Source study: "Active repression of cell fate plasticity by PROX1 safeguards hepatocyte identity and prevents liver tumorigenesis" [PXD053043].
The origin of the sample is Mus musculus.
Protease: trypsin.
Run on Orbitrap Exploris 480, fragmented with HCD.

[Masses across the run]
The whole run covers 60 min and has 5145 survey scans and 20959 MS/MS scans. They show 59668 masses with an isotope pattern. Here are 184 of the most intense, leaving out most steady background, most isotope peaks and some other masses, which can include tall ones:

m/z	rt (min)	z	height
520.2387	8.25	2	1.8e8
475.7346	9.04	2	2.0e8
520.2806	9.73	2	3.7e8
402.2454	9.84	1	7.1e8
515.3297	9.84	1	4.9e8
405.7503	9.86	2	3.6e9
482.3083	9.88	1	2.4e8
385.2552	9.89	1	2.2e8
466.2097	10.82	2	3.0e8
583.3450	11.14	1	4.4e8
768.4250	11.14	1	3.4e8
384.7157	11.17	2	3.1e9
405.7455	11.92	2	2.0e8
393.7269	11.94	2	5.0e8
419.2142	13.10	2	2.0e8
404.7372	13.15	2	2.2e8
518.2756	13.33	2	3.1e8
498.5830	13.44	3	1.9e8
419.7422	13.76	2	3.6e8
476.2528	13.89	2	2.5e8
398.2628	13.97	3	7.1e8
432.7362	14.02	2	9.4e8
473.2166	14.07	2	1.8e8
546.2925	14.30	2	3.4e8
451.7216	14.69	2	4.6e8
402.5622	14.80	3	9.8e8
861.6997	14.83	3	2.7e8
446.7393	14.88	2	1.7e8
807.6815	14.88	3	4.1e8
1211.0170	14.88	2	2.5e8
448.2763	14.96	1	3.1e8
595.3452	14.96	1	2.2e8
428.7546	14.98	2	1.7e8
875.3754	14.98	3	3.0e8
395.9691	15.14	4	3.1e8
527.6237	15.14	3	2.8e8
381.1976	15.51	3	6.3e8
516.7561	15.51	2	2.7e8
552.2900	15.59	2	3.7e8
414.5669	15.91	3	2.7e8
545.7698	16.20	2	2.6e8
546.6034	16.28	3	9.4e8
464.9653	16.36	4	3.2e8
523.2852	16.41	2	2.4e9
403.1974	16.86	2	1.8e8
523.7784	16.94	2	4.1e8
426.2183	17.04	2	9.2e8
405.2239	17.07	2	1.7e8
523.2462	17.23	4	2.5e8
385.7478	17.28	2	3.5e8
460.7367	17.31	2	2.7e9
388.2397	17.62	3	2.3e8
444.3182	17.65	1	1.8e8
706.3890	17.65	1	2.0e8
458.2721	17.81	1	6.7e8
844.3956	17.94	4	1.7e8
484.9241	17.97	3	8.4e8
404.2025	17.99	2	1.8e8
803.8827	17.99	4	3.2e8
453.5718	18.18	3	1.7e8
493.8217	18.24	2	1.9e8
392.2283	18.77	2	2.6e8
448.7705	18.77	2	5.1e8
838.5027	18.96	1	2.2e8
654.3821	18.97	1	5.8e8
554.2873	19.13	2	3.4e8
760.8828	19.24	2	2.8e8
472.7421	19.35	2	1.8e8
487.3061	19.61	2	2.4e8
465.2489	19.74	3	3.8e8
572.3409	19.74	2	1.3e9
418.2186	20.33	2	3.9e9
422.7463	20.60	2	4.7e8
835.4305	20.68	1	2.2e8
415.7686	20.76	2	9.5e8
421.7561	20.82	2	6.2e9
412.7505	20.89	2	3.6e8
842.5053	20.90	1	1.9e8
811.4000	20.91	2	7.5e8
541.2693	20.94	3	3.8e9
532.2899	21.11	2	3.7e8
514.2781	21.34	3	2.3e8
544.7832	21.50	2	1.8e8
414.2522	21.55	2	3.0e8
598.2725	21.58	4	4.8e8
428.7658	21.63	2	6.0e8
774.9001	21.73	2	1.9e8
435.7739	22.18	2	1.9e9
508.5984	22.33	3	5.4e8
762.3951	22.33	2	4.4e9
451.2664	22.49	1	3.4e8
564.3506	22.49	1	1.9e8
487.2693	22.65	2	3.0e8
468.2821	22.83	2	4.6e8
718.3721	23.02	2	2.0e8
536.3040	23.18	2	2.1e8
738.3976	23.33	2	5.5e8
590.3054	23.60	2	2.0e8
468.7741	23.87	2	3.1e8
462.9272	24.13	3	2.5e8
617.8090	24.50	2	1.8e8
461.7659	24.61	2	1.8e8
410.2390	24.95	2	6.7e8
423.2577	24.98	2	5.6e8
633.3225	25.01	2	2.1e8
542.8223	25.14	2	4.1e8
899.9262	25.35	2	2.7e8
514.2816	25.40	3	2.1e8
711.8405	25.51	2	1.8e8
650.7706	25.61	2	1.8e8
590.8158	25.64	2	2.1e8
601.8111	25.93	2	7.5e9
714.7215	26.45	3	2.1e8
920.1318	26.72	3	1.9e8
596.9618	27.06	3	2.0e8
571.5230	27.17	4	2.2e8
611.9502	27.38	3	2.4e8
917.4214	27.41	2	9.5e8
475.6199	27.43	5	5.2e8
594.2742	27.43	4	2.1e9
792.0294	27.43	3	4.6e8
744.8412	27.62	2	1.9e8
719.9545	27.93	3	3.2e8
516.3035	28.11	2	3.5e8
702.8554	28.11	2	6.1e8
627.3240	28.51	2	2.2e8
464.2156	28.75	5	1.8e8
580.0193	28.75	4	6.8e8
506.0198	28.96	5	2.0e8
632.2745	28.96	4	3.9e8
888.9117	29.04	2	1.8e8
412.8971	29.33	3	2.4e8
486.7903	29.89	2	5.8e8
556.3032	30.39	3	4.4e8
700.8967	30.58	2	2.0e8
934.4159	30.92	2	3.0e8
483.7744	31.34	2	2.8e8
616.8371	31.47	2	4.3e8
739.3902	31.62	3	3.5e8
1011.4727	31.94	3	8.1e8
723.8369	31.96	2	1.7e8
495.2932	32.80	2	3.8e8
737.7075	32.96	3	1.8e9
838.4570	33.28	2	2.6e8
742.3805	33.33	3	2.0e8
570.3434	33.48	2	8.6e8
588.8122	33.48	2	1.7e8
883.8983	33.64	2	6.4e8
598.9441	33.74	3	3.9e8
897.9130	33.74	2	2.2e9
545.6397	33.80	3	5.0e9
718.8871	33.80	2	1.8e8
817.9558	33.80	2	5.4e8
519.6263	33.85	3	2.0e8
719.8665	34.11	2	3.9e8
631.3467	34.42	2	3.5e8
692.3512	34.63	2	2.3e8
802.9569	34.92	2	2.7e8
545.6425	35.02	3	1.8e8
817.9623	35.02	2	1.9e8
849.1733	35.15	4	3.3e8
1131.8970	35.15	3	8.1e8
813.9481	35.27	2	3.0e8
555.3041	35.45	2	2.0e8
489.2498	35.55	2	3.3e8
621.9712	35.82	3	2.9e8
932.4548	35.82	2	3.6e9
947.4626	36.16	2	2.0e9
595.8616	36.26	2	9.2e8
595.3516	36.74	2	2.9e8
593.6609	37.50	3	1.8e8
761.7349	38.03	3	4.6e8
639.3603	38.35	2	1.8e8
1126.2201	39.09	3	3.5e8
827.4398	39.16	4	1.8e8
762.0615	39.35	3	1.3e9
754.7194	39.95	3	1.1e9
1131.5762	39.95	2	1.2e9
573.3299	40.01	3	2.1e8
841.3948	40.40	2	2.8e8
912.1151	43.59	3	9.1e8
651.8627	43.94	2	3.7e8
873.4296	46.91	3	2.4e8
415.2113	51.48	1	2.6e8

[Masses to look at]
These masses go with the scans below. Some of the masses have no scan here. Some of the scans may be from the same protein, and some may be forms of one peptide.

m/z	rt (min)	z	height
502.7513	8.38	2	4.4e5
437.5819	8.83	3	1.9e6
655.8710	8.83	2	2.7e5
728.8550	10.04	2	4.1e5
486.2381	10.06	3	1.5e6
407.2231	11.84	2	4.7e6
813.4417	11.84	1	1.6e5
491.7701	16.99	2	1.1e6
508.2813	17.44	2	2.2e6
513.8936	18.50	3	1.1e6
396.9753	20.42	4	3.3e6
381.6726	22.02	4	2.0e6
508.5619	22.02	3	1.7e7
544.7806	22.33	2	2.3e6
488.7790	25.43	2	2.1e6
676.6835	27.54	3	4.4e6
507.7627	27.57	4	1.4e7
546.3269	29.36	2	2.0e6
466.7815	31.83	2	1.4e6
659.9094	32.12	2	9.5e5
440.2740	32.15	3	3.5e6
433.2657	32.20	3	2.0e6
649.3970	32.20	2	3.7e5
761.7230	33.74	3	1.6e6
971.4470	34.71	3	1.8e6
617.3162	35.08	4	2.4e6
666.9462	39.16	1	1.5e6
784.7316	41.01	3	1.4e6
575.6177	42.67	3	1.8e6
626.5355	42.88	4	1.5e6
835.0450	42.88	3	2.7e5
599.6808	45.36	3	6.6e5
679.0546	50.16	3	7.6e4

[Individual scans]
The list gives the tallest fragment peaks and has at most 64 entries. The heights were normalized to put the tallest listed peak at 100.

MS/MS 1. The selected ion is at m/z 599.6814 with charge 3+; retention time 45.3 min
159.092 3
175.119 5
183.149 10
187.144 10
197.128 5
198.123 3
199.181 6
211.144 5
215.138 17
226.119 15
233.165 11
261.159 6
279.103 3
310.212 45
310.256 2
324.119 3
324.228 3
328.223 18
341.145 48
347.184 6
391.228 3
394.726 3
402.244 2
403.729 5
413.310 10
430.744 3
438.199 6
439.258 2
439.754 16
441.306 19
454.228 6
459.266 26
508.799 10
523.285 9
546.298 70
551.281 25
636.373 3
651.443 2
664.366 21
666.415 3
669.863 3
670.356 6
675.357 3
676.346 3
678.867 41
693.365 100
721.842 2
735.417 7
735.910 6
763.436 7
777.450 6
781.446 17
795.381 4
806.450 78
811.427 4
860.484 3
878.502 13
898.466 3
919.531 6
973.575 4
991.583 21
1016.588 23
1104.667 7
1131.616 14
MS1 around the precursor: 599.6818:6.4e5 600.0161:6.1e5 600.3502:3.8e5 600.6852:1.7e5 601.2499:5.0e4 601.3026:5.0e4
Sequence: LTIIPQDPILFSGNLR
Est. probability: 0.99
Source protein: ATP-binding cassette sub-family C member 2 (Abcc2, Q8VI47)
Fragment assignments: 175.12 [y(1)]; 183.15 [internal-IP-CO]; 187.14 [a(2)]; 197.13 [b(2)-H2O]; 198.12 [internal-PQ-CO]; 211.14 [internal-IP]; 215.14 [b(2)]; 226.12 [internal-PQ]; 233.17 [internal-LF-CO]; 261.16 [internal-LF]; 310.21 [b(3)-H2O]; 324.23 [internal-IIP]; 328.22 [b(3)]; 341.15 [internal-PQD]; 347.18 [y(6)^2]; 394.73 [y(7)-H2O^2]; 402.24 [y(3)]; 403.73 [y(7)^2]; 413.31 [a(4)]; 438.20 [internal-PQDP]; 441.31 [b(4)]; 454.23 [internal-IPQD]; 459.27 [y(4)]; 508.80 [y(9)^2]; 546.30 [y(5)]; 551.28 [internal-PQDPI]; 664.37 [internal-PQDPIL]; 666.42 [b(6)]; 669.86 [y(12)-H2O^2]; 670.36 [y(12)-NH3^2]; 675.36 [y(6)-H2O]; 676.35 [y(6)-NH3]; 678.87 [y(12)^2]; 693.37 [y(6)]; 735.42 [y(13)^2]; 763.44 [b(7)-H2O]; 781.45 [b(7)]; 806.45 [y(7)]; 860.48 [b(8)-H2O]; 878.50 [b(8)]; 919.53 [y(8)]; 973.58 [b(9)-H2O]; 991.58 [b(9)]; 1016.59 [y(9)]; 1104.67 [b(10)]; 1131.62 [y(10)]

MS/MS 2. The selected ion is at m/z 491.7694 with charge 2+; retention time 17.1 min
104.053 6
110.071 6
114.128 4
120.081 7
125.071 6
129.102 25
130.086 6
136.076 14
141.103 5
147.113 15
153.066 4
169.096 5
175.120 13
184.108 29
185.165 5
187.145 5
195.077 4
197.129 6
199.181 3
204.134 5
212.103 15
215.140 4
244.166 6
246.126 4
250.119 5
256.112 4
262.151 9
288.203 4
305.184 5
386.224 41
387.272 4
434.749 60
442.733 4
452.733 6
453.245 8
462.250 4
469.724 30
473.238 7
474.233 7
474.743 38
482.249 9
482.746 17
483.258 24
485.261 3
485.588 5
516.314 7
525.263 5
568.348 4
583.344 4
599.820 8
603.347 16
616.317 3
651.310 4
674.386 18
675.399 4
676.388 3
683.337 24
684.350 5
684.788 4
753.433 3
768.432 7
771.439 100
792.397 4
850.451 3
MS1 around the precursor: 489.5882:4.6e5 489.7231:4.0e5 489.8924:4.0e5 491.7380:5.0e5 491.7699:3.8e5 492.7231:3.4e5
Sequence: no reliable match

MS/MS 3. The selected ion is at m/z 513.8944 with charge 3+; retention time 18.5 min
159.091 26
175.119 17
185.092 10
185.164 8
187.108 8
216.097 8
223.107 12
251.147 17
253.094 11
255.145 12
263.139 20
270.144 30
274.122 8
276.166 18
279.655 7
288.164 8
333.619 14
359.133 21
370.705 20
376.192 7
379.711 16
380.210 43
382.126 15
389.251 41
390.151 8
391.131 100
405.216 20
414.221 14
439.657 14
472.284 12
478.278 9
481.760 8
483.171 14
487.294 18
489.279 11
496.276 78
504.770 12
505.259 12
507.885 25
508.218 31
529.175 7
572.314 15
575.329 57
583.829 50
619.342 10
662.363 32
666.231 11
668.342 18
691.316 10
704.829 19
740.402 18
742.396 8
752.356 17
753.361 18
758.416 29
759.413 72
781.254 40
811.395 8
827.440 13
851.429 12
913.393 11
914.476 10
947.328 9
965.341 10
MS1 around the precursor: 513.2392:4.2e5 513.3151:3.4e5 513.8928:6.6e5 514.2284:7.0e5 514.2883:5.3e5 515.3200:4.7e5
Sequence: DHHM[Oxidation]EDPSWITR
Est. probability: 0.99
Source protein: Zinc finger and BTB domain-containing protein 20 (Zbtb20, Q8K0L9)
Fragment assignments: 159.09 [immonium W]; 175.12 [y(1)]; 185.09 [internal-PS]; 253.09 [b(2)]; 276.17 [y(2)]; 279.66 [y(4)-NH3^2]; 333.62 [b(5)^2]; 380.21 [y(6)^2]; 382.13 [b(6)-H2O^2]; 389.25 [y(3)]; 390.15 [b(3)]; 391.13 [b(6)^2]; 439.66 [b(7)^2]; 483.17 [b(8)^2]; 507.89 [parent-H2O^3]; 508.22 [parent-NH3^3]; 575.33 [y(4)]; 662.36 [y(5)]; 666.23 [b(5)]; 759.41 [y(6)]; 781.25 [b(6)]; 947.33 [b(8)-H2O]; 965.34 [b(8)]

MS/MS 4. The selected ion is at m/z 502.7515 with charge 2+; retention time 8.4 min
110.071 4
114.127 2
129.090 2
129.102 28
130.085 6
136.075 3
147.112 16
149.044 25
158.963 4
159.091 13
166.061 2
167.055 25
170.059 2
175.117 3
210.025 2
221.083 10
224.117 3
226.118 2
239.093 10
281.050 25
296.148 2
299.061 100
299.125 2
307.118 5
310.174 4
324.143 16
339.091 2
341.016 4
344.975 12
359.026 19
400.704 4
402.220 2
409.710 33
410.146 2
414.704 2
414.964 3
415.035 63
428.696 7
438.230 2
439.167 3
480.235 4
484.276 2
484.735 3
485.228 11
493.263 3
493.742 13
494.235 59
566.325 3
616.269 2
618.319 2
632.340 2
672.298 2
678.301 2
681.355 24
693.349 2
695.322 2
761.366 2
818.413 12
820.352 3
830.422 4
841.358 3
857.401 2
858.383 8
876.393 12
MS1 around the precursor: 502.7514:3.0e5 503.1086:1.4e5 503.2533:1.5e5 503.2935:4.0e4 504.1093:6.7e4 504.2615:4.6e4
Sequence: WHDKQYK
Est. probability: 0.99
Source protein: Small ribosomal subunit protein uS12 (Rps23, P62267)
Fragment assignments: 110.07 [immonium H]; 129.10 [y(1)-H2O]; 130.09 [y(1)-NH3]; 136.08 [immonium Y]; 147.11 [y(1)]; 159.09 [immonium W]; 296.15 [a(2)]; 310.17 [y(2)]; 324.14 [b(2)]; 400.70 [y(6)-H2O^2]; 409.71 [y(6)^2]; 438.23 [y(3)]; 439.17 [b(3)]; 493.74 [parent-H2O^2]; 494.24 [parent-NH3^2]; 566.33 [y(4)]; 678.30 [b(5)-NH3]; 681.36 [y(5)]; 695.32 [b(5)]; 818.41 [y(6)]; 841.36 [b(6)-NH3]; 858.38 [b(6)]

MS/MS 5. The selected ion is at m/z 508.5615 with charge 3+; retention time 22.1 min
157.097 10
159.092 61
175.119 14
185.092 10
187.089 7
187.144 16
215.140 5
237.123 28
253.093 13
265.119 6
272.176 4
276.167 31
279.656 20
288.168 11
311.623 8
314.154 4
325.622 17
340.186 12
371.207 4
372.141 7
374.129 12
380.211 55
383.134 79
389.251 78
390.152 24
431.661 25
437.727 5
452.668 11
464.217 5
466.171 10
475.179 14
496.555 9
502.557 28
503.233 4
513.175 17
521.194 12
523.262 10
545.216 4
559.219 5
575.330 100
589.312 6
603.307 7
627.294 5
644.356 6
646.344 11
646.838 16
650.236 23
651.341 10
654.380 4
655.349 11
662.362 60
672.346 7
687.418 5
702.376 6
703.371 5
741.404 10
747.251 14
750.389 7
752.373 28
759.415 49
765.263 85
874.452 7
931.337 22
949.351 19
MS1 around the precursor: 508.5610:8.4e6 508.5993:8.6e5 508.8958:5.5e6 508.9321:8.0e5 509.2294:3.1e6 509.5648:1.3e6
Against scan 3, the neutral mass is about 16.00 Da lighter. The peaks in common include scan 3's b(3), y(1), y(2), y(3), y(4), y(5), y(6) and y(6)^2. Shifted by that mass, divided by the ion's charge: scan 3's b(5) to 650.24, b(5)^2 to 325.62, b(6) to 765.26, b(6)^2 to 383.13, b(7)^2 to 431.66.
Sequence: DHHMEDPSWITR
Est. probability: 0.99
Source protein: Zinc finger and BTB domain-containing protein 20 (Zbtb20, Q8K0L9)
Fragment assignments: 157.10 [internal-PS-CO]; 159.09 [immonium W]; 175.12 [y(1)]; 185.09 [internal-PS]; 187.14 [internal-IT-CO]; 215.14 [internal-IT]; 253.09 [b(2)]; 276.17 [y(2)]; 279.66 [y(4)-NH3^2]; 288.17 [y(4)^2]; 325.62 [b(5)^2]; 371.21 [y(6)-H2O^2]; 372.14 [b(3)-H2O]; 374.13 [b(6)-H2O^2]; 380.21 [y(6)^2]; 383.13 [b(6)^2]; 389.25 [y(3)]; 390.15 [b(3)]; 431.66 [b(7)^2]; 437.73 [y(7)^2]; 466.17 [b(8)-H2O^2]; 475.18 [b(8)^2]; 502.56 [parent-H2O^3]; 513.18 [internal-HMED]; 521.19 [b(4)]; 575.33 [y(4)]; 627.29 [y(10)-H2O^2]; 644.36 [y(5)-H2O]; 650.24 [b(5)]; 662.36 [y(5)]; 741.40 [y(6)-H2O]; 747.25 [b(6)-H2O]; 759.42 [y(6)]; 765.26 [b(6)]; 931.34 [b(8)-H2O]; 949.35 [b(8)]

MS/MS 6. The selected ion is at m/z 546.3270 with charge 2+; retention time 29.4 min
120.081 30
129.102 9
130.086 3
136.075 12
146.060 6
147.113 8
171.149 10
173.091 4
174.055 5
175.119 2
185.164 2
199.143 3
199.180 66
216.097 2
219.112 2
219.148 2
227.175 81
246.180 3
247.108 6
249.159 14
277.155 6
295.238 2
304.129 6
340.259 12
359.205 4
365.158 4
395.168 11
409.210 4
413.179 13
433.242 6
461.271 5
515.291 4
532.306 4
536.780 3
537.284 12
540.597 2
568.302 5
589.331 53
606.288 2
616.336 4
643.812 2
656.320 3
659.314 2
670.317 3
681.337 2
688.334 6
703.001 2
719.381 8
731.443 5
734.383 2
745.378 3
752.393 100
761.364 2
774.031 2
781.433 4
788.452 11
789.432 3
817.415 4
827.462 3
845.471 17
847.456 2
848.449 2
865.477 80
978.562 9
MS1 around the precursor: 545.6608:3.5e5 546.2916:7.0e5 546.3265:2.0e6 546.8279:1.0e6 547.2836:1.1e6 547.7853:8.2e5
Sequence: IIIYTNNLK
Est. probability: 0.98
Source protein: Glutaredoxin domain-containing cysteine-rich protein 2 (Grxcr2, Q3TYR5)
Fragment assignments: 129.10 [y(1)-H2O]; 130.09 [y(1)-NH3]; 136.08 [immonium Y]; 147.11 [y(1)]; 199.18 [a(2)]; 216.10 [internal-TN]; 227.18 [b(2)]; 249.16 [internal-IY-CO]; 277.16 [internal-IY]; 340.26 [b(3)]; 433.24 [y(7)^2]; 589.33 [y(5)]; 734.38 [y(6)-H2O]; 752.39 [y(6)]; 848.45 [y(7)-NH3]; 865.48 [y(7)]; 978.56 [y(8)]

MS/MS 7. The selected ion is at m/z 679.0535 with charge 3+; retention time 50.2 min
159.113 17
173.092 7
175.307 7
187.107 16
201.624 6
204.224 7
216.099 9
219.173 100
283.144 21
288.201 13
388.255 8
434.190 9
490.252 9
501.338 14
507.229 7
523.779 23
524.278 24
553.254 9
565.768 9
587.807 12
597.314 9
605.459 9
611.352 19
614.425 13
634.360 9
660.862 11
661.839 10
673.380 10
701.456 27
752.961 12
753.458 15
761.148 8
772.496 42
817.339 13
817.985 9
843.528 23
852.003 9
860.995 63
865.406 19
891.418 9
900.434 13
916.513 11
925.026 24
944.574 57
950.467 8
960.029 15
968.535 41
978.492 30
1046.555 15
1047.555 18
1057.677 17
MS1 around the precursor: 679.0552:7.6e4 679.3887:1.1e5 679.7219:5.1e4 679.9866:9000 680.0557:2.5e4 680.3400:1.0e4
Sequence: VSQSEALQILTAASILQIK, carrying a sodium ion in place of a proton (+21.982 Da) at an undetermined site
Est. probability: 0.90
Source protein: Zinc finger and BTB domain-containing protein 20 (Zbtb20, Q8K0L9)
Fragment assignments: 159.11 [a(2)]; 173.09 [internal-TA]; 187.11 [b(2)]; 216.10 [internal-SQ]; 388.26 [y(3)]; 501.34 [y(4)]; 614.43 [y(5)]; 673.38 [parent-NH3^3]; 701.46 [y(6)]; 772.50 [y(7)]; 843.53 [y(8)]; 852.00 [y(16)-H2O^2]; 861.00 [y(16)^2]; 865.41 [b(8)]; 916.51 [y(17)-NH3^2]; 925.03 [y(17)^2]; 944.57 [y(9)]; 960.03 [y(18)-NH3^2]; 968.54 [y(18)^2]; 978.49 [b(9)]; 1057.68 [y(10)]

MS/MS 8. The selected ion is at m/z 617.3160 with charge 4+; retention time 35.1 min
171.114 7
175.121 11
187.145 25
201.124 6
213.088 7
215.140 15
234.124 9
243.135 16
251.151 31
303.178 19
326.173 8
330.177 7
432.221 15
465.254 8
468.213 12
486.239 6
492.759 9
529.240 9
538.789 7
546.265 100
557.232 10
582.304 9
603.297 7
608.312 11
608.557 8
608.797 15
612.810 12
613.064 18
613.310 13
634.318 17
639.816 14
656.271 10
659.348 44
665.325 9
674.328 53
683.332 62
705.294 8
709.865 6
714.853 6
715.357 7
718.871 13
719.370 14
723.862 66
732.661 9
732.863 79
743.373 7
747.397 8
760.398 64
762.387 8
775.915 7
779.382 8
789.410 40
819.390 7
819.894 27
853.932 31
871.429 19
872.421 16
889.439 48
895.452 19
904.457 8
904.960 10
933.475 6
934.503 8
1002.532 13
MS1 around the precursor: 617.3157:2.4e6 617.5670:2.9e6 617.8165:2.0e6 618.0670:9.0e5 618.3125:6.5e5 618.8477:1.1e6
Sequence: IHSINLHNFSN[Deamidated]SVLETLNEQR
Est. probability: 0.95
Source protein: Zinc finger and BTB domain-containing protein 20 (Zbtb20, Q8K0L9)
Fragment assignments: 175.12 [y(1)]; 187.15 [internal-TL-CO]; 201.12 [internal-SI]; 215.14 [internal-TL]; 243.14 [internal-LE]; 251.15 [b(2)]; 303.18 [y(2)]; 330.18 [y(5)^2]; 432.22 [y(3)]; 465.25 [b(8)^2]; 492.76 [y(8)-H2O^2]; 529.24 [y(4)-NH3]; 538.79 [b(9)^2]; 546.27 [y(4)]; 582.30 [b(10)^2]; 612.81 [parent-H2O^4]; 613.06 [parent-NH3^4]; 613.31 [parent-NH3^4+i]; 639.82 [b(11)^2]; 659.35 [y(5)]; 674.33 [b(12)-H2O^2]; 683.33 [b(12)^2]; 723.86 [b(13)-H2O^2]; 732.86 [b(13)^2]; 743.37 [y(6)-NH3]; 760.40 [y(6)]; 789.41 [b(14)^2]; 853.93 [b(15)^2]; 871.43 [y(7)-H2O]; 872.42 [y(7)-NH3]; 889.44 [y(7)]; 895.45 [b(16)-H2O^2]; 904.46 [b(16)^2]; 904.96 [b(16)^2+i]; 1002.53 [y(8)]

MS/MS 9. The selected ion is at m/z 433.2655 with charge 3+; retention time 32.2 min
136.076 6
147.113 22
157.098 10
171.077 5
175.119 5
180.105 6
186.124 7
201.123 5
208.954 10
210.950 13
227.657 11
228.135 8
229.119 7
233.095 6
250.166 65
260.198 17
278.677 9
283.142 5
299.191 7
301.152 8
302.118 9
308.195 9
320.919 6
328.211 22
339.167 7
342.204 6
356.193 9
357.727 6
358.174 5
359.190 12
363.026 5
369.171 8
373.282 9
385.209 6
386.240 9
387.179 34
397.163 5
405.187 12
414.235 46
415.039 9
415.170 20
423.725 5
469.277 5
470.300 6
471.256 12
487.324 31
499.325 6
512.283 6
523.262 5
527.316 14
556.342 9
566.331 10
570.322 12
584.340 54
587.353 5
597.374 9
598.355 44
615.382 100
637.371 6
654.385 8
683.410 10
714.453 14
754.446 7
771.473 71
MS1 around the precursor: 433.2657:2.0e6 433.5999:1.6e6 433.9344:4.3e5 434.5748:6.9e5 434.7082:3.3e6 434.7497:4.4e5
Sequence: GKDLIGVQNLLK
Est. probability: 0.99
Source protein: Spectrin alpha chain, non-erythrocytic 1 (Sptan1, P16546)
Fragment assignments: 147.11 [y(1)]; 157.10 [internal-GV]; 186.12 [b(2)]; 201.12 [internal-DL-CO]; 228.14 [internal-VQ]; 229.12 [internal-DL]; 260.20 [y(2)]; 283.14 [b(3)-H2O]; 301.15 [b(3)]; 308.20 [y(5)^2]; 342.20 [b(7)^2]; 356.19 [internal-QNL]; 357.73 [y(6)^2]; 373.28 [y(3)]; 386.24 [y(7)^2]; 414.24 [b(4)]; 469.28 [internal-QNLL]; 470.30 [y(4)-NH3]; 487.32 [y(4)]; 499.33 [y(9)^2]; 527.32 [b(5)]; 556.34 [a(6)]; 566.33 [b(6)-H2O]; 584.34 [b(6)]; 598.36 [y(5)-NH3]; 615.38 [y(5)]; 683.41 [b(7)]; 714.45 [y(6)]; 754.45 [y(7)-NH3]; 771.47 [y(7)]

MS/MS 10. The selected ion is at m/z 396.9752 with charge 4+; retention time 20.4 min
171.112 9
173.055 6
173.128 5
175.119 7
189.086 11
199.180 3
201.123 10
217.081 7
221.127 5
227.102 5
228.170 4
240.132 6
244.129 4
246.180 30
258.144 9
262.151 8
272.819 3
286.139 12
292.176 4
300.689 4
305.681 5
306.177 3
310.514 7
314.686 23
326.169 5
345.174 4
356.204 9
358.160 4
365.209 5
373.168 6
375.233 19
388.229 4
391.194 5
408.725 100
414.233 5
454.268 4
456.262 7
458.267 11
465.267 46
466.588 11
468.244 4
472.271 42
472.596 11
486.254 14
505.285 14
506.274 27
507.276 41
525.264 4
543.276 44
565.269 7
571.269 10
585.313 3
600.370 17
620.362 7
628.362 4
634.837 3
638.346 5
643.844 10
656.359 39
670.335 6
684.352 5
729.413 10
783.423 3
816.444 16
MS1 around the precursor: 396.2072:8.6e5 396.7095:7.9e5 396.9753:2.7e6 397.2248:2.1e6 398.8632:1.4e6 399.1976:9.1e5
Sequence: AVKDELLSEKPEVK
Est. probability: 0.99
Source protein: Nuclear factor 1 A-type (Nfia, Q02780)
Fragment assignments: 171.11 [b(2)]; 173.13 [internal-LS-CO]; 189.09 [internal-SE-CO]; 201.12 [internal-LS]; 217.08 [internal-SE]; 227.10 [internal-PE]; 228.17 [y(2)-H2O]; 240.13 [internal-EK-H2O]; 244.13 [internal-KD]; 246.18 [y(2)]; 258.14 [internal-EK]; 272.82 [y(7)^3]; 292.18 [y(5)-NH3^2]; 300.69 [y(5)^2]; 310.51 [y(8)^3]; 326.17 [internal-PEV]; 345.17 [internal-SEK]; 356.20 [y(6)-H2O^2]; 358.16 [internal-DEL]; 365.21 [y(6)^2]; 373.17 [internal-KDE]; 408.73 [y(7)^2]; 414.23 [b(4)]; 454.27 [y(4)-H2O]; 456.26 [y(8)-H2O^2]; 465.27 [y(8)^2]; 472.27 [y(4)]; 486.25 [internal-KDEL]; 505.29 [y(13)^3]; 525.26 [b(5)-H2O]; 543.28 [b(5)]; 600.37 [y(5)]; 628.36 [a(6)]; 634.84 [y(11)-H2O^2]; 638.35 [b(6)-H2O]; 643.84 [y(11)^2]; 656.36 [b(6)]; 729.41 [y(6)]; 816.44 [y(7)]

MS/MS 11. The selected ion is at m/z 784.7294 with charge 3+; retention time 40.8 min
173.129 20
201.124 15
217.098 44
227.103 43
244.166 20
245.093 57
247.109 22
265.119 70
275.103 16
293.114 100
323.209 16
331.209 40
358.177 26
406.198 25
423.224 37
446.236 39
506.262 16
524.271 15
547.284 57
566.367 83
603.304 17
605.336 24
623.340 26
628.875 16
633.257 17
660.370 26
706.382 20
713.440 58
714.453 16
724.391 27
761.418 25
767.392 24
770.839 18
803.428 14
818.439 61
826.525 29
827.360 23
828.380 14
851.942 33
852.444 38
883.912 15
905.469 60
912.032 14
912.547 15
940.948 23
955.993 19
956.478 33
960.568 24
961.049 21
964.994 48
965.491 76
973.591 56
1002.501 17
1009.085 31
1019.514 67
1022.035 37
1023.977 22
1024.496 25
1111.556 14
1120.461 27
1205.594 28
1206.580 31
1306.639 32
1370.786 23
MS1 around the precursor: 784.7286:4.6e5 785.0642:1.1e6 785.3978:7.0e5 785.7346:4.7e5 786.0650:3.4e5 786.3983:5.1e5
Sequence: not identified

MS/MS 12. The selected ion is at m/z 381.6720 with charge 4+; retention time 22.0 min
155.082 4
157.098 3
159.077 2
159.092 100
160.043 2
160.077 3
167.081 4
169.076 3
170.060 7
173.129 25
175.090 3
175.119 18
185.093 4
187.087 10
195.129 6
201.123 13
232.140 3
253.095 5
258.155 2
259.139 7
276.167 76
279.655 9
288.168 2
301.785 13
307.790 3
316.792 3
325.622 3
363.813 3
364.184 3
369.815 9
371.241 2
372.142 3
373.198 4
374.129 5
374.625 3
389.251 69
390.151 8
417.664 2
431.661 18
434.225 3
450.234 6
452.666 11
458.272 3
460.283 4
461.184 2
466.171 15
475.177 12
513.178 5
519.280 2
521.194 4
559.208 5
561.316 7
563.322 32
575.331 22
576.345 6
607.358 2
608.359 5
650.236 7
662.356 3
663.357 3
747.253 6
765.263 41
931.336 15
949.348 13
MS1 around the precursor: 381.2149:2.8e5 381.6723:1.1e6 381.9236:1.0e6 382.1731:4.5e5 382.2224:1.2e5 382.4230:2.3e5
Same neutral mass as scan 5, at another charge and at about the same time. Recurring here: scan 5's b(8), b(8)^2, y(1), y(2), y(3), y(4), y(4)^2 and y(5).
Sequence: DHHMEDPSWITR
Est. probability: 0.99
Source protein: Zinc finger and BTB domain-containing protein 20 (Zbtb20, Q8K0L9)
Fragment assignments: 157.10 [internal-PS-CO]; 159.09 [immonium W]; 167.08 [internal-PS-H2O]; 175.12 [y(1)]; 185.09 [internal-PS]; 195.13 [y(3)^2]; 253.10 [b(2)]; 258.16 [y(2)-H2O]; 259.14 [y(2)-NH3]; 276.17 [y(2)]; 279.66 [y(4)-NH3^2]; 288.17 [y(4)^2]; 325.62 [b(5)^2]; 371.24 [y(3)-H2O]; 372.14 [b(3)-H2O]; 374.13 [b(6)-H2O^2]; 389.25 [y(3)]; 390.15 [b(3)]; 431.66 [b(7)^2]; 466.17 [b(8)-H2O^2]; 475.18 [b(8)^2]; 513.18 [internal-HMED]; 521.19 [b(4)]; 559.21 [b(9)-H2O^2]; 575.33 [y(4)]; 650.24 [b(5)]; 662.36 [y(5)]; 747.25 [b(6)-H2O]; 765.26 [b(6)]; 931.34 [b(8)-H2O]; 949.35 [b(8)]

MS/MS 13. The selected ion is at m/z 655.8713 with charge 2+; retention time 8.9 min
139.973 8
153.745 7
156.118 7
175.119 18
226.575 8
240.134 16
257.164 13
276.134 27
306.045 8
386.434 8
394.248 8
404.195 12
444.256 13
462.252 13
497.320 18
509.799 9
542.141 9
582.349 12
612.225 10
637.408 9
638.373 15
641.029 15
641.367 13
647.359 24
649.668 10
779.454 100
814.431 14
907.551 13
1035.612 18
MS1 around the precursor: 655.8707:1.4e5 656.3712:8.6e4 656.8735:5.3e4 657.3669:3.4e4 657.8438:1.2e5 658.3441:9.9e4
Sequence: FQQKPGQPPKR
Est. probability: 0.99
Fragment assignments: 175.12 [y(1)]; 257.16 [internal-QK]; 276.13 [b(2)]; 404.20 [b(3)]; 497.32 [y(4)]; 509.80 [y(9)-NH3^2]; 647.36 [parent-NH3^2]; 779.45 [y(7)]; 814.43 [b(7)]; 907.55 [y(8)]; 1035.61 [y(9)]

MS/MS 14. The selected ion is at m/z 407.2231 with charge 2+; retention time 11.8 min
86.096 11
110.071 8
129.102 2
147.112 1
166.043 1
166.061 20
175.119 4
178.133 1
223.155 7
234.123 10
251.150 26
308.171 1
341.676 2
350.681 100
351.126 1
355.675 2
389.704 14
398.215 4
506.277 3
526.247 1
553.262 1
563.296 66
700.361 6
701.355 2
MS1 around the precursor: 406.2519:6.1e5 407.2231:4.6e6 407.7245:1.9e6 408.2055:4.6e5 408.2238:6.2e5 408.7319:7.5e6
Sequence: IHGSMLR
Est. probability: 0.90
Source protein: Zinc finger and BTB domain-containing protein 20 (Zbtb20, Q8K0L9)
Fragment assignments: 86.10 [immonium L/I]; 110.07 [immonium H]; 175.12 [y(1)]; 223.16 [a(2)]; 251.15 [b(2)]; 308.17 [b(3)]; 341.68 [y(6)-H2O^2]; 350.68 [y(6)^2]; 398.22 [parent-H2O^2]; 506.28 [y(4)]; 526.25 [b(5)]; 563.30 [y(5)]; 700.36 [y(6)]

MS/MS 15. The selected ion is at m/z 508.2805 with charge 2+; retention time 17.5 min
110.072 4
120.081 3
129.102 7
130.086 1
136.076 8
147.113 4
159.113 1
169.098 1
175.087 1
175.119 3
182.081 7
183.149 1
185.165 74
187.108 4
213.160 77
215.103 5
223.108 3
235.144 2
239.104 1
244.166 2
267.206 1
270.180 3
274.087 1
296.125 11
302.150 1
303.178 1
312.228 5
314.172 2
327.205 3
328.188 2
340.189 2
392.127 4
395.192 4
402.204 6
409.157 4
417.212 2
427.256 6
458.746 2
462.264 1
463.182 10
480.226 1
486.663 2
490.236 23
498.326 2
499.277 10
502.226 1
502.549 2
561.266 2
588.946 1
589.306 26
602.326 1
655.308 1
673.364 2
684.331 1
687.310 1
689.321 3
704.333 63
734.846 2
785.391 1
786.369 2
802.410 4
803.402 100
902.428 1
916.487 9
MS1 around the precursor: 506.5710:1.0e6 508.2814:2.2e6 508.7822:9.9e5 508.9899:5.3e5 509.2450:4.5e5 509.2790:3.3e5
Sequence: VLVDVSNNR
Est. probability: 0.99
Source protein: Metalloreductase STEAP4 (Steap4, Q923B6)
Fragment assignments: 159.11 [internal-VS-CO]; 169.10 [internal-VS-H2O]; 175.12 [y(1)]; 185.17 [a(2)]; 187.11 [internal-VS]; 213.16 [b(2)]; 215.10 [internal-VD]; 312.23 [b(3)]; 314.17 [internal-VDV]; 328.19 [internal-LVD]; 402.20 [y(7)^2]; 427.26 [b(4)]; 458.75 [y(8)^2]; 490.24 [y(4)]; 499.28 [parent-H2O^2]; 589.31 [y(5)]; 687.31 [y(6)-NH3]; 704.33 [y(6)]; 785.39 [y(7)-H2O]; 786.37 [y(7)-NH3]; 803.40 [y(7)]; 916.49 [y(8)]

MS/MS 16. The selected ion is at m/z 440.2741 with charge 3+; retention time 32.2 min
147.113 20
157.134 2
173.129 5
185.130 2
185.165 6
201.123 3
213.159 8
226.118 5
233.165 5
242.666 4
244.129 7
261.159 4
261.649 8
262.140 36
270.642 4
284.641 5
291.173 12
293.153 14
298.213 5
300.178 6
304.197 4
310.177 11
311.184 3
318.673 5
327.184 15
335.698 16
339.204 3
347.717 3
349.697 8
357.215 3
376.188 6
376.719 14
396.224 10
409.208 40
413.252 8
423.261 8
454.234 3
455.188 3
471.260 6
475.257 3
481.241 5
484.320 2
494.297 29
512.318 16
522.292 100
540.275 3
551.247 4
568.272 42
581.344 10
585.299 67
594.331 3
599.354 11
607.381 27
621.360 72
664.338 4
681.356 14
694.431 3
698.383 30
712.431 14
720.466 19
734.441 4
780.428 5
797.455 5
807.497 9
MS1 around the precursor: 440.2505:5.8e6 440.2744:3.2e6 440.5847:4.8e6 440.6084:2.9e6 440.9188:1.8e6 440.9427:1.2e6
Sequence: KVANVSLLALYK
Est. probability: 0.99
Source protein: Small ribosomal subunit protein uS12 (Rps23, P62267)
Fragment assignments: 147.11 [y(1)]; 291.17 [b(6)-H2O^2]; 293.15 [y(2)-NH3]; 298.21 [internal-LLA]; 300.18 [b(6)^2]; 304.20 [y(5)^2]; 310.18 [y(2)]; 347.72 [b(7)-H2O^2]; 396.22 [b(4)-NH3]; 413.25 [b(4)]; 423.26 [y(3)]; 484.32 [a(5)]; 494.30 [y(4)]; 512.32 [b(5)]; 581.34 [b(6)-H2O]; 599.35 [b(6)]; 607.38 [y(5)]; 694.43 [b(7)-H2O]; 712.43 [b(7)]; 720.47 [y(6)]; 807.50 [y(7)]

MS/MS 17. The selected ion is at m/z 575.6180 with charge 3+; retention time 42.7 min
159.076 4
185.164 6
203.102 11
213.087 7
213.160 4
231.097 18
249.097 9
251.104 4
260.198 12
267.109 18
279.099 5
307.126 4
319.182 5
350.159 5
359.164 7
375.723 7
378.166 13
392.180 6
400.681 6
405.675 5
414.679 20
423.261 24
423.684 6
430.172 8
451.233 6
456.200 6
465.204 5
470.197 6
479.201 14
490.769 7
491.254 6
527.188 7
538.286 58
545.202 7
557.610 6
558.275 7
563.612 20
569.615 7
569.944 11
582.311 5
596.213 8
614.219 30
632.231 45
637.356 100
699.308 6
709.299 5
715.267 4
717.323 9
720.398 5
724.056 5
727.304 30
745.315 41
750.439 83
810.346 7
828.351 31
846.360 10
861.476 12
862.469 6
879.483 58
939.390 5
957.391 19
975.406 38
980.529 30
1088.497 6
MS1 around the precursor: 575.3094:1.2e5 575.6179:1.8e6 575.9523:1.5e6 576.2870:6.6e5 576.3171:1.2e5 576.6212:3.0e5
Sequence: EHYDSLTELVDYLK
Est. probability: 0.99
Source protein: Metalloreductase STEAP4 (Steap4, Q923B6)
Fragment assignments: 185.16 [internal-LV-CO]; 203.10 [internal-TE-CO]; 213.09 [internal-TE-H2O]; 213.16 [internal-LV]; 231.10 [internal-TE]; 249.10 [b(2)-H2O]; 251.10 [internal-YD-CO]; 260.20 [y(2)]; 267.11 [b(2)]; 279.10 [internal-YD]; 319.18 [y(5)^2]; 375.72 [y(6)^2]; 378.17 [internal-VDY]; 392.18 [internal-DYL]; 414.68 [b(7)-H2O^2]; 423.26 [y(3)]; 423.68 [b(7)^2]; 430.17 [b(3)]; 479.20 [b(8)-H2O^2]; 490.77 [y(8)^2]; 491.25 [internal-LVDY]; 527.19 [b(4)-H2O]; 538.29 [y(4)]; 545.20 [b(4)]; 569.62 [parent-H2O^3]; 569.94 [parent-NH3^3]; 582.31 [y(10)-NH3^2]; 614.22 [b(5)-H2O]; 632.23 [b(5)]; 637.36 [y(5)]; 717.32 [a(6)]; 727.30 [b(6)-H2O]; 745.32 [b(6)]; 750.44 [y(6)]; 828.35 [b(7)-H2O]; 846.36 [b(7)]; 861.48 [y(7)-H2O]; 879.48 [y(7)]; 957.39 [b(8)-H2O]; 975.41 [b(8)]; 980.53 [y(8)]; 1088.50 [b(9)]

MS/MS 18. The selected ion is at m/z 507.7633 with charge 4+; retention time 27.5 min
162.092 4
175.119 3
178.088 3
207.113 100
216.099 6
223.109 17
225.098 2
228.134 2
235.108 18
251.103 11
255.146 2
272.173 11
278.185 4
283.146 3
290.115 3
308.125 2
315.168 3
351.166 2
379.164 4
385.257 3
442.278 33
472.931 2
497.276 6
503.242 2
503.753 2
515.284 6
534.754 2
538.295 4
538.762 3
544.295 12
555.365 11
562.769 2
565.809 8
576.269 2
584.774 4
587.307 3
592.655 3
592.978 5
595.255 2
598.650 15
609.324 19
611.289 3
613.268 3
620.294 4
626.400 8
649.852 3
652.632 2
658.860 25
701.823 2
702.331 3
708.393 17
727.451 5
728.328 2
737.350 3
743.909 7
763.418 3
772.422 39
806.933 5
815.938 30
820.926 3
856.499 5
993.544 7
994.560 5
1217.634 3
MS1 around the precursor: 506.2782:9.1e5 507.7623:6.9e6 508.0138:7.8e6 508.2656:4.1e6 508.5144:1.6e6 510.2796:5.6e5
Sequence: SFYSGAVVSHHETALGLPR
Est. probability: 0.99
Source protein: Zinc finger and BTB domain-containing protein 20 (Zbtb20, Q8K0L9)
Fragment assignments: 175.12 [y(1)]; 207.11 [a(2)]; 216.10 [internal-SGA]; 223.11 [internal-YS-CO]; 225.10 [internal-SH]; 228.13 [internal-GAV]; 235.11 [b(2)]; 251.10 [internal-YS]; 255.15 [y(2)-NH3]; 272.17 [y(2)]; 278.19 [y(5)^2]; 290.12 [internal-YSG-H2O]; 308.13 [internal-YSG]; 315.17 [internal-SGAV]; 379.16 [internal-YSGA]; 385.26 [y(3)]; 442.28 [y(4)]; 497.28 [y(9)^2]; 515.28 [y(15)^3]; 544.30 [y(16)^3]; 555.37 [y(5)]; 565.81 [y(10)^2]; 595.26 [b(6)-H2O]; 598.65 [y(17)^3]; 609.32 [y(11)^2]; 613.27 [b(6)]; 626.40 [y(6)]; 649.85 [y(12)-H2O^2]; 658.86 [y(12)^2]; 701.82 [b(13)^2]; 708.39 [y(13)^2]; 727.45 [y(7)]; 737.35 [b(14)^2]; 743.91 [y(14)^2]; 763.42 [y(15)-H2O^2]; 772.42 [y(15)^2]; 806.93 [y(16)-H2O^2]; 815.94 [y(16)^2]; 856.50 [y(8)]; 993.54 [y(9)]; 1217.63 [y(11)]

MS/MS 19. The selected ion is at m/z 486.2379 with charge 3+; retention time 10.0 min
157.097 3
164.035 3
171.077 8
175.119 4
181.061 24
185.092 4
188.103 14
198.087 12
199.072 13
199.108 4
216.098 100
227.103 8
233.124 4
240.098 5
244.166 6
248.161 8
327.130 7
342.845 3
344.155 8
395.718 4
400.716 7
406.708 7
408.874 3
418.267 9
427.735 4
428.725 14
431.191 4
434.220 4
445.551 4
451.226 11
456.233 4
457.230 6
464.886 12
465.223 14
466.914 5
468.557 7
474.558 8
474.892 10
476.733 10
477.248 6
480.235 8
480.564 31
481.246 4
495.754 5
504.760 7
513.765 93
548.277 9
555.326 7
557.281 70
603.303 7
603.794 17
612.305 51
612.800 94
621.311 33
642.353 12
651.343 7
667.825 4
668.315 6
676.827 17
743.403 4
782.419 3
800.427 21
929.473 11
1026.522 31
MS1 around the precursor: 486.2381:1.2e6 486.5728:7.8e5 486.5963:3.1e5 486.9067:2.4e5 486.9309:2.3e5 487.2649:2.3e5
Sequence: SQQSPEGTSHGLTK
Est. probability: 0.99
Source protein: ATP-binding cassette sub-family C member 2 (Abcc2, Q8VI47)
Fragment assignments: 157.10 [internal-SP-CO]; 185.09 [internal-SP]; 188.10 [a(2)]; 198.09 [b(2)-H2O]; 199.07 [b(2)-NH3]; 199.11 [internal-PE-CO]; 216.10 [b(2)]; 227.10 [internal-PE]; 248.16 [y(2)]; 327.13 [b(3)-NH3]; 344.16 [b(3)]; 400.72 [y(8)^2]; 418.27 [y(4)]; 431.19 [b(4)]; 456.23 [y(9)-H2O^2]; 457.23 [y(13)^3]; 480.24 [parent-H2O^3]; 480.56 [parent-NH3^3]; 504.76 [y(10)-H2O^2]; 513.77 [y(10)^2]; 548.28 [y(11)-H2O^2]; 555.33 [y(5)]; 557.28 [y(11)^2]; 612.31 [y(12)-H2O^2]; 612.80 [y(12)-NH3^2]; 621.31 [y(12)^2]; 642.35 [y(6)]; 676.83 [y(13)-NH3^2]; 743.40 [y(7)]; 782.42 [y(8)-H2O]; 800.43 [y(8)]; 929.47 [y(9)]; 1026.52 [y(10)]

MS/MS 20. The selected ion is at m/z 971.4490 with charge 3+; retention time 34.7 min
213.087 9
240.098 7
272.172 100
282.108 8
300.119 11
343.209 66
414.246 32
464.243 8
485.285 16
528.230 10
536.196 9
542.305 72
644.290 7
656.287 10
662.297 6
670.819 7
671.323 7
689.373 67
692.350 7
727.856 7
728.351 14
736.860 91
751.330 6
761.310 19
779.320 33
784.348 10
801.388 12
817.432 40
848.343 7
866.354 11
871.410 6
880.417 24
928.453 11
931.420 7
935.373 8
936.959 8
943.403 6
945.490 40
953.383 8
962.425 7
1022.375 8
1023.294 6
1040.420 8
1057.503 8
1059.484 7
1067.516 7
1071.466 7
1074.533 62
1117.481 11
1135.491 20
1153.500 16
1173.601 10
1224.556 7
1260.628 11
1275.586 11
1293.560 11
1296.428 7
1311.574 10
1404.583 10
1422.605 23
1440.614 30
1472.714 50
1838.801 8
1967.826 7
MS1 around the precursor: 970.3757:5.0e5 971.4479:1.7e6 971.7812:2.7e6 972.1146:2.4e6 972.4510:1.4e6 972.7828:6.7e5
Sequence: GESFDSGVSSSIGTEPDSVEQQFGAAAPR
Est. probability: 0.99
Source protein: Zinc finger and BTB domain-containing protein 20 (Zbtb20, Q8K0L9)
Fragment assignments: 213.09 [internal-PD]; 272.17 [y(2)]; 282.11 [internal-PDS-H2O]; 300.12 [internal-PDS]; 343.21 [y(3)]; 414.25 [y(4)]; 485.29 [y(5)]; 528.23 [internal-PDSVE]; 536.20 [b(5)]; 542.31 [y(6)]; 656.29 [internal-PDSVEQ]; 689.37 [y(7)]; 727.86 [y(14)-H2O^2]; 728.35 [y(14)-NH3^2]; 736.86 [y(14)^2]; 751.33 [a(8)]; 761.31 [b(8)-H2O]; 779.32 [b(8)]; 801.39 [y(15)^2]; 817.43 [y(8)]; 848.34 [b(9)-H2O]; 866.35 [b(9)]; 871.41 [y(17)-H2O^2]; 880.42 [y(17)^2]; 935.37 [b(10)-H2O]; 936.96 [y(18)^2]; 945.49 [y(9)]; 953.38 [b(10)]; 1040.42 [b(11)]; 1057.50 [y(10)-NH3]; 1067.52 [y(21)^2]; 1074.53 [y(10)]; 1135.49 [b(12)-H2O]; 1153.50 [b(12)]; 1173.60 [y(11)]; 1260.63 [y(12)]; 1293.56 [b(14)-H2O]; 1311.57 [b(14)]; 1422.61 [b(15)-H2O]; 1440.61 [b(15)]; 1472.71 [y(14)]; 1838.80 [b(19)]; 1967.83 [b(20)]

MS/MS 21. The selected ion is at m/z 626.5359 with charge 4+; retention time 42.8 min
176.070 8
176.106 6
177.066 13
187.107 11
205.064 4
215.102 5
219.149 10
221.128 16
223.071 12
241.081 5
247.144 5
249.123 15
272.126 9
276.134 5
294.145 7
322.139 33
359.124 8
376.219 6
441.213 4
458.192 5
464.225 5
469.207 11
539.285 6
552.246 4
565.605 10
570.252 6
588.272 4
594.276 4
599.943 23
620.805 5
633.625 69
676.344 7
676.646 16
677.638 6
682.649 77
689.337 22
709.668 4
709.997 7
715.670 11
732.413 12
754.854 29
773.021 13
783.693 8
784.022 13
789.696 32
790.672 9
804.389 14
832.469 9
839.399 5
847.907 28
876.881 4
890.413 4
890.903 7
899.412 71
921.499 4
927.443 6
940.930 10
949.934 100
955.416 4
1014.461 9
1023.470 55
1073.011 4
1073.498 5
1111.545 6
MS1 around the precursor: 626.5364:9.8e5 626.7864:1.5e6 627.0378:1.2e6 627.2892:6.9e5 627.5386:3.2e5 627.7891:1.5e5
Sequence: QGNVFSC[Carbamidomethyl]SVM[Oxidation]HEALHNHYTQK
Est. probability: 0.90
Source protein: IgG2 (IGHG2, A0A4E9G461)
Fragment assignments: 376.22 [y(3)]; 464.23 [y(7)^2]; 539.29 [y(4)]; 620.81 [y(10)^2]; 676.34 [y(5)]; 689.34 [y(11)^2]; 927.44 [y(7)]

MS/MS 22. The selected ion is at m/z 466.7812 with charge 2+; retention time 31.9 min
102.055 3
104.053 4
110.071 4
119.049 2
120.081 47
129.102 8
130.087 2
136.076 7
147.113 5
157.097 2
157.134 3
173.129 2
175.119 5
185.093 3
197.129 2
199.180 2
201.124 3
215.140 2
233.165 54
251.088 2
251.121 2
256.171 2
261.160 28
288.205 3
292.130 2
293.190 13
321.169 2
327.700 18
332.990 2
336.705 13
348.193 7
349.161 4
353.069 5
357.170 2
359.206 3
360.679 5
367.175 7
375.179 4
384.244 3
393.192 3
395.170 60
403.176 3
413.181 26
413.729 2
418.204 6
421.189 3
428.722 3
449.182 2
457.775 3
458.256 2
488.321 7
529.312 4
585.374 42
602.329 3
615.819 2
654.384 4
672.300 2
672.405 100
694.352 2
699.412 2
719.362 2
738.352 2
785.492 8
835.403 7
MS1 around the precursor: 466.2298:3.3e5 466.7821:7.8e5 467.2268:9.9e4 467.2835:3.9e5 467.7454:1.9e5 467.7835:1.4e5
Sequence: FLSPSILR
Est. probability: 0.99
Source protein: Metalloreductase STEAP4 (Steap4, Q923B6)
Fragment assignments: 120.08 [immonium F]; 157.10 [internal-SP-CO]; 173.13 [internal-LS-CO]; 175.12 [y(1)]; 185.09 [internal-SP]; 201.12 [internal-LS]; 233.17 [a(2)]; 261.16 [b(2)]; 288.21 [y(2)]; 293.19 [y(5)^2]; 327.70 [y(6)-H2O^2]; 336.71 [y(6)^2]; 348.19 [b(3)]; 384.24 [y(7)-H2O^2]; 457.78 [parent-H2O^2]; 488.32 [y(4)]; 585.37 [y(5)]; 672.41 [y(6)]; 785.49 [y(7)]

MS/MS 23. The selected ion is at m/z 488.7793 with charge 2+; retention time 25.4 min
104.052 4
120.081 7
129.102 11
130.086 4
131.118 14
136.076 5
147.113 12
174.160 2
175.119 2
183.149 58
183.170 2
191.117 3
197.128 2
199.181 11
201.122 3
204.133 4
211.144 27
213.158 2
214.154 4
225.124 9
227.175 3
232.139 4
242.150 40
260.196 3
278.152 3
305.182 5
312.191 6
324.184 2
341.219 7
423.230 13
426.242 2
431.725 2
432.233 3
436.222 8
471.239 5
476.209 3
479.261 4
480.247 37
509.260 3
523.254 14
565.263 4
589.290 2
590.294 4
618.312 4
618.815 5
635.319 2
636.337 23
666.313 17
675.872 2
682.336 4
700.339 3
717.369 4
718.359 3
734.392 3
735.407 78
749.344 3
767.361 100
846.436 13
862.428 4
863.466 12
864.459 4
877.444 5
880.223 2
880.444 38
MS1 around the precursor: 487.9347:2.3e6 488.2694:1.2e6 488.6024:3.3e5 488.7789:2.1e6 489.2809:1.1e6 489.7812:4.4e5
Sequence: IQVLSMTGK
Est. probability: 0.99
Source protein: Mitochondrial ornithine transporter 1 (Slc25a15, Q9WVD5)
Fragment assignments: 104.05 [immonium M]; 129.10 [y(1)-H2O]; 130.09 [y(1)-NH3]; 147.11 [y(1)]; 204.13 [y(2)]; 214.15 [a(2)]; 225.12 [b(2)-NH3]; 242.15 [b(2)]; 305.18 [y(3)]; 341.22 [b(3)]; 423.23 [y(8)-H2O^2]; 432.23 [y(8)^2]; 436.22 [y(4)]; 523.25 [y(5)]; 636.34 [y(6)]; 735.41 [y(7)]; 846.44 [y(8)-NH3]; 863.47 [y(8)]

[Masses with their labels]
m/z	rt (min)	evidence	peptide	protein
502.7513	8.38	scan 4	WHDKQYK	Rps23
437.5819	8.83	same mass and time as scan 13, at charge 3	FQQKPGQPPKR	-
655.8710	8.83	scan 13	FQQKPGQPPKR	-
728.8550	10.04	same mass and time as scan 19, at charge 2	SQQSPEGTSHGLTK	Abcc2
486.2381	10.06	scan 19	SQQSPEGTSHGLTK	Abcc2
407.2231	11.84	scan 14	IHGSMLR	Zbtb20
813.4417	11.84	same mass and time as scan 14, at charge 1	IHGSMLR	Zbtb20
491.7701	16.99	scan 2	not assigned	-
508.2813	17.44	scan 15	VLVDVSNNR	Steap4
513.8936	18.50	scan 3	DHHM[Oxidation]EDPSWITR	Zbtb20
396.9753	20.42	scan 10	AVKDELLSEKPEVK	Nfia
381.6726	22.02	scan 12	DHHMEDPSWITR	Zbtb20
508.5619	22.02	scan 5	DHHMEDPSWITR	Zbtb20
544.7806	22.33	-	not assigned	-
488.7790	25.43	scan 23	IQVLSMTGK	Slc25a15
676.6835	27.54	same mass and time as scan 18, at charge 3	SFYSGAVVSHHETALGLPR	Zbtb20
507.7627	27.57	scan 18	SFYSGAVVSHHETALGLPR	Zbtb20
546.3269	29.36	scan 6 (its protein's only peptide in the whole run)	IIIYTNNLK	Grxcr2 (rests on one peptide)
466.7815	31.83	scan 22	FLSPSILR	Steap4
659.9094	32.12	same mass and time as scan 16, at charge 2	KVANVSLLALYK	Rps23
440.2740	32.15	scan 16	KVANVSLLALYK	Rps23
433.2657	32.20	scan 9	GKDLIGVQNLLK	Sptan1
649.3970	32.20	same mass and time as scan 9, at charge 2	GKDLIGVQNLLK	Sptan1
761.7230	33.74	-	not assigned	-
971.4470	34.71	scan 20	GESFDSGVSSSIGTEPDSVEQQFGAAAPR	Zbtb20
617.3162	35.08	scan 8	IHSINLHNFSN[Deamidated]SVLETLNEQR	Zbtb20
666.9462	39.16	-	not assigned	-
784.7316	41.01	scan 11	not assigned	-
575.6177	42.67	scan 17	EHYDSLTELVDYLK	Steap4
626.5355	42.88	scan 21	QGNVFSC[Carbamidomethyl]SVM[Oxidation]HEALHNHYTQK	IGHG2
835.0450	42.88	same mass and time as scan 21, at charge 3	QGNVFSC[Carbamidomethyl]SVM[Oxidation]HEALHNHYTQK	IGHG2
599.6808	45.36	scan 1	LTIIPQDPILFSGNLR	Abcc2
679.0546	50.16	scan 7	VSQSEALQILTAASILQIK, carrying a sodium ion in place of a proton (+21.982 Da) at an undetermined site	Zbtb20

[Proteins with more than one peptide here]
- Scans 1 and 19: 2 peptides of ATP-binding cassette sub-family C member 2 (Abcc2, Q8VI47). These scans cover residues 263-276 and 1375-1390 of its 1543 residues.
- Scans 3, 5, 7, 8, 12, 14, 18 and 20: 6 peptides of Zinc finger and BTB domain-containing protein 20 (Zbtb20, Q8K0L9). These scans cover residues 78-98, 110-116, 165-183, 260-290 and 372-400 of its 741 residues.
- Scans 4 and 16: 2 peptides of Small ribosomal subunit protein uS12 (Rps23, P62267). These scans cover residues 22-28 and 124-135 of its 143 residues.
- Scans 15, 17 and 22: 3 peptides of Metalloreductase STEAP4 (Steap4, Q923B6). These scans cover residues 84-97, 100-108 and 406-413 of its 470 residues.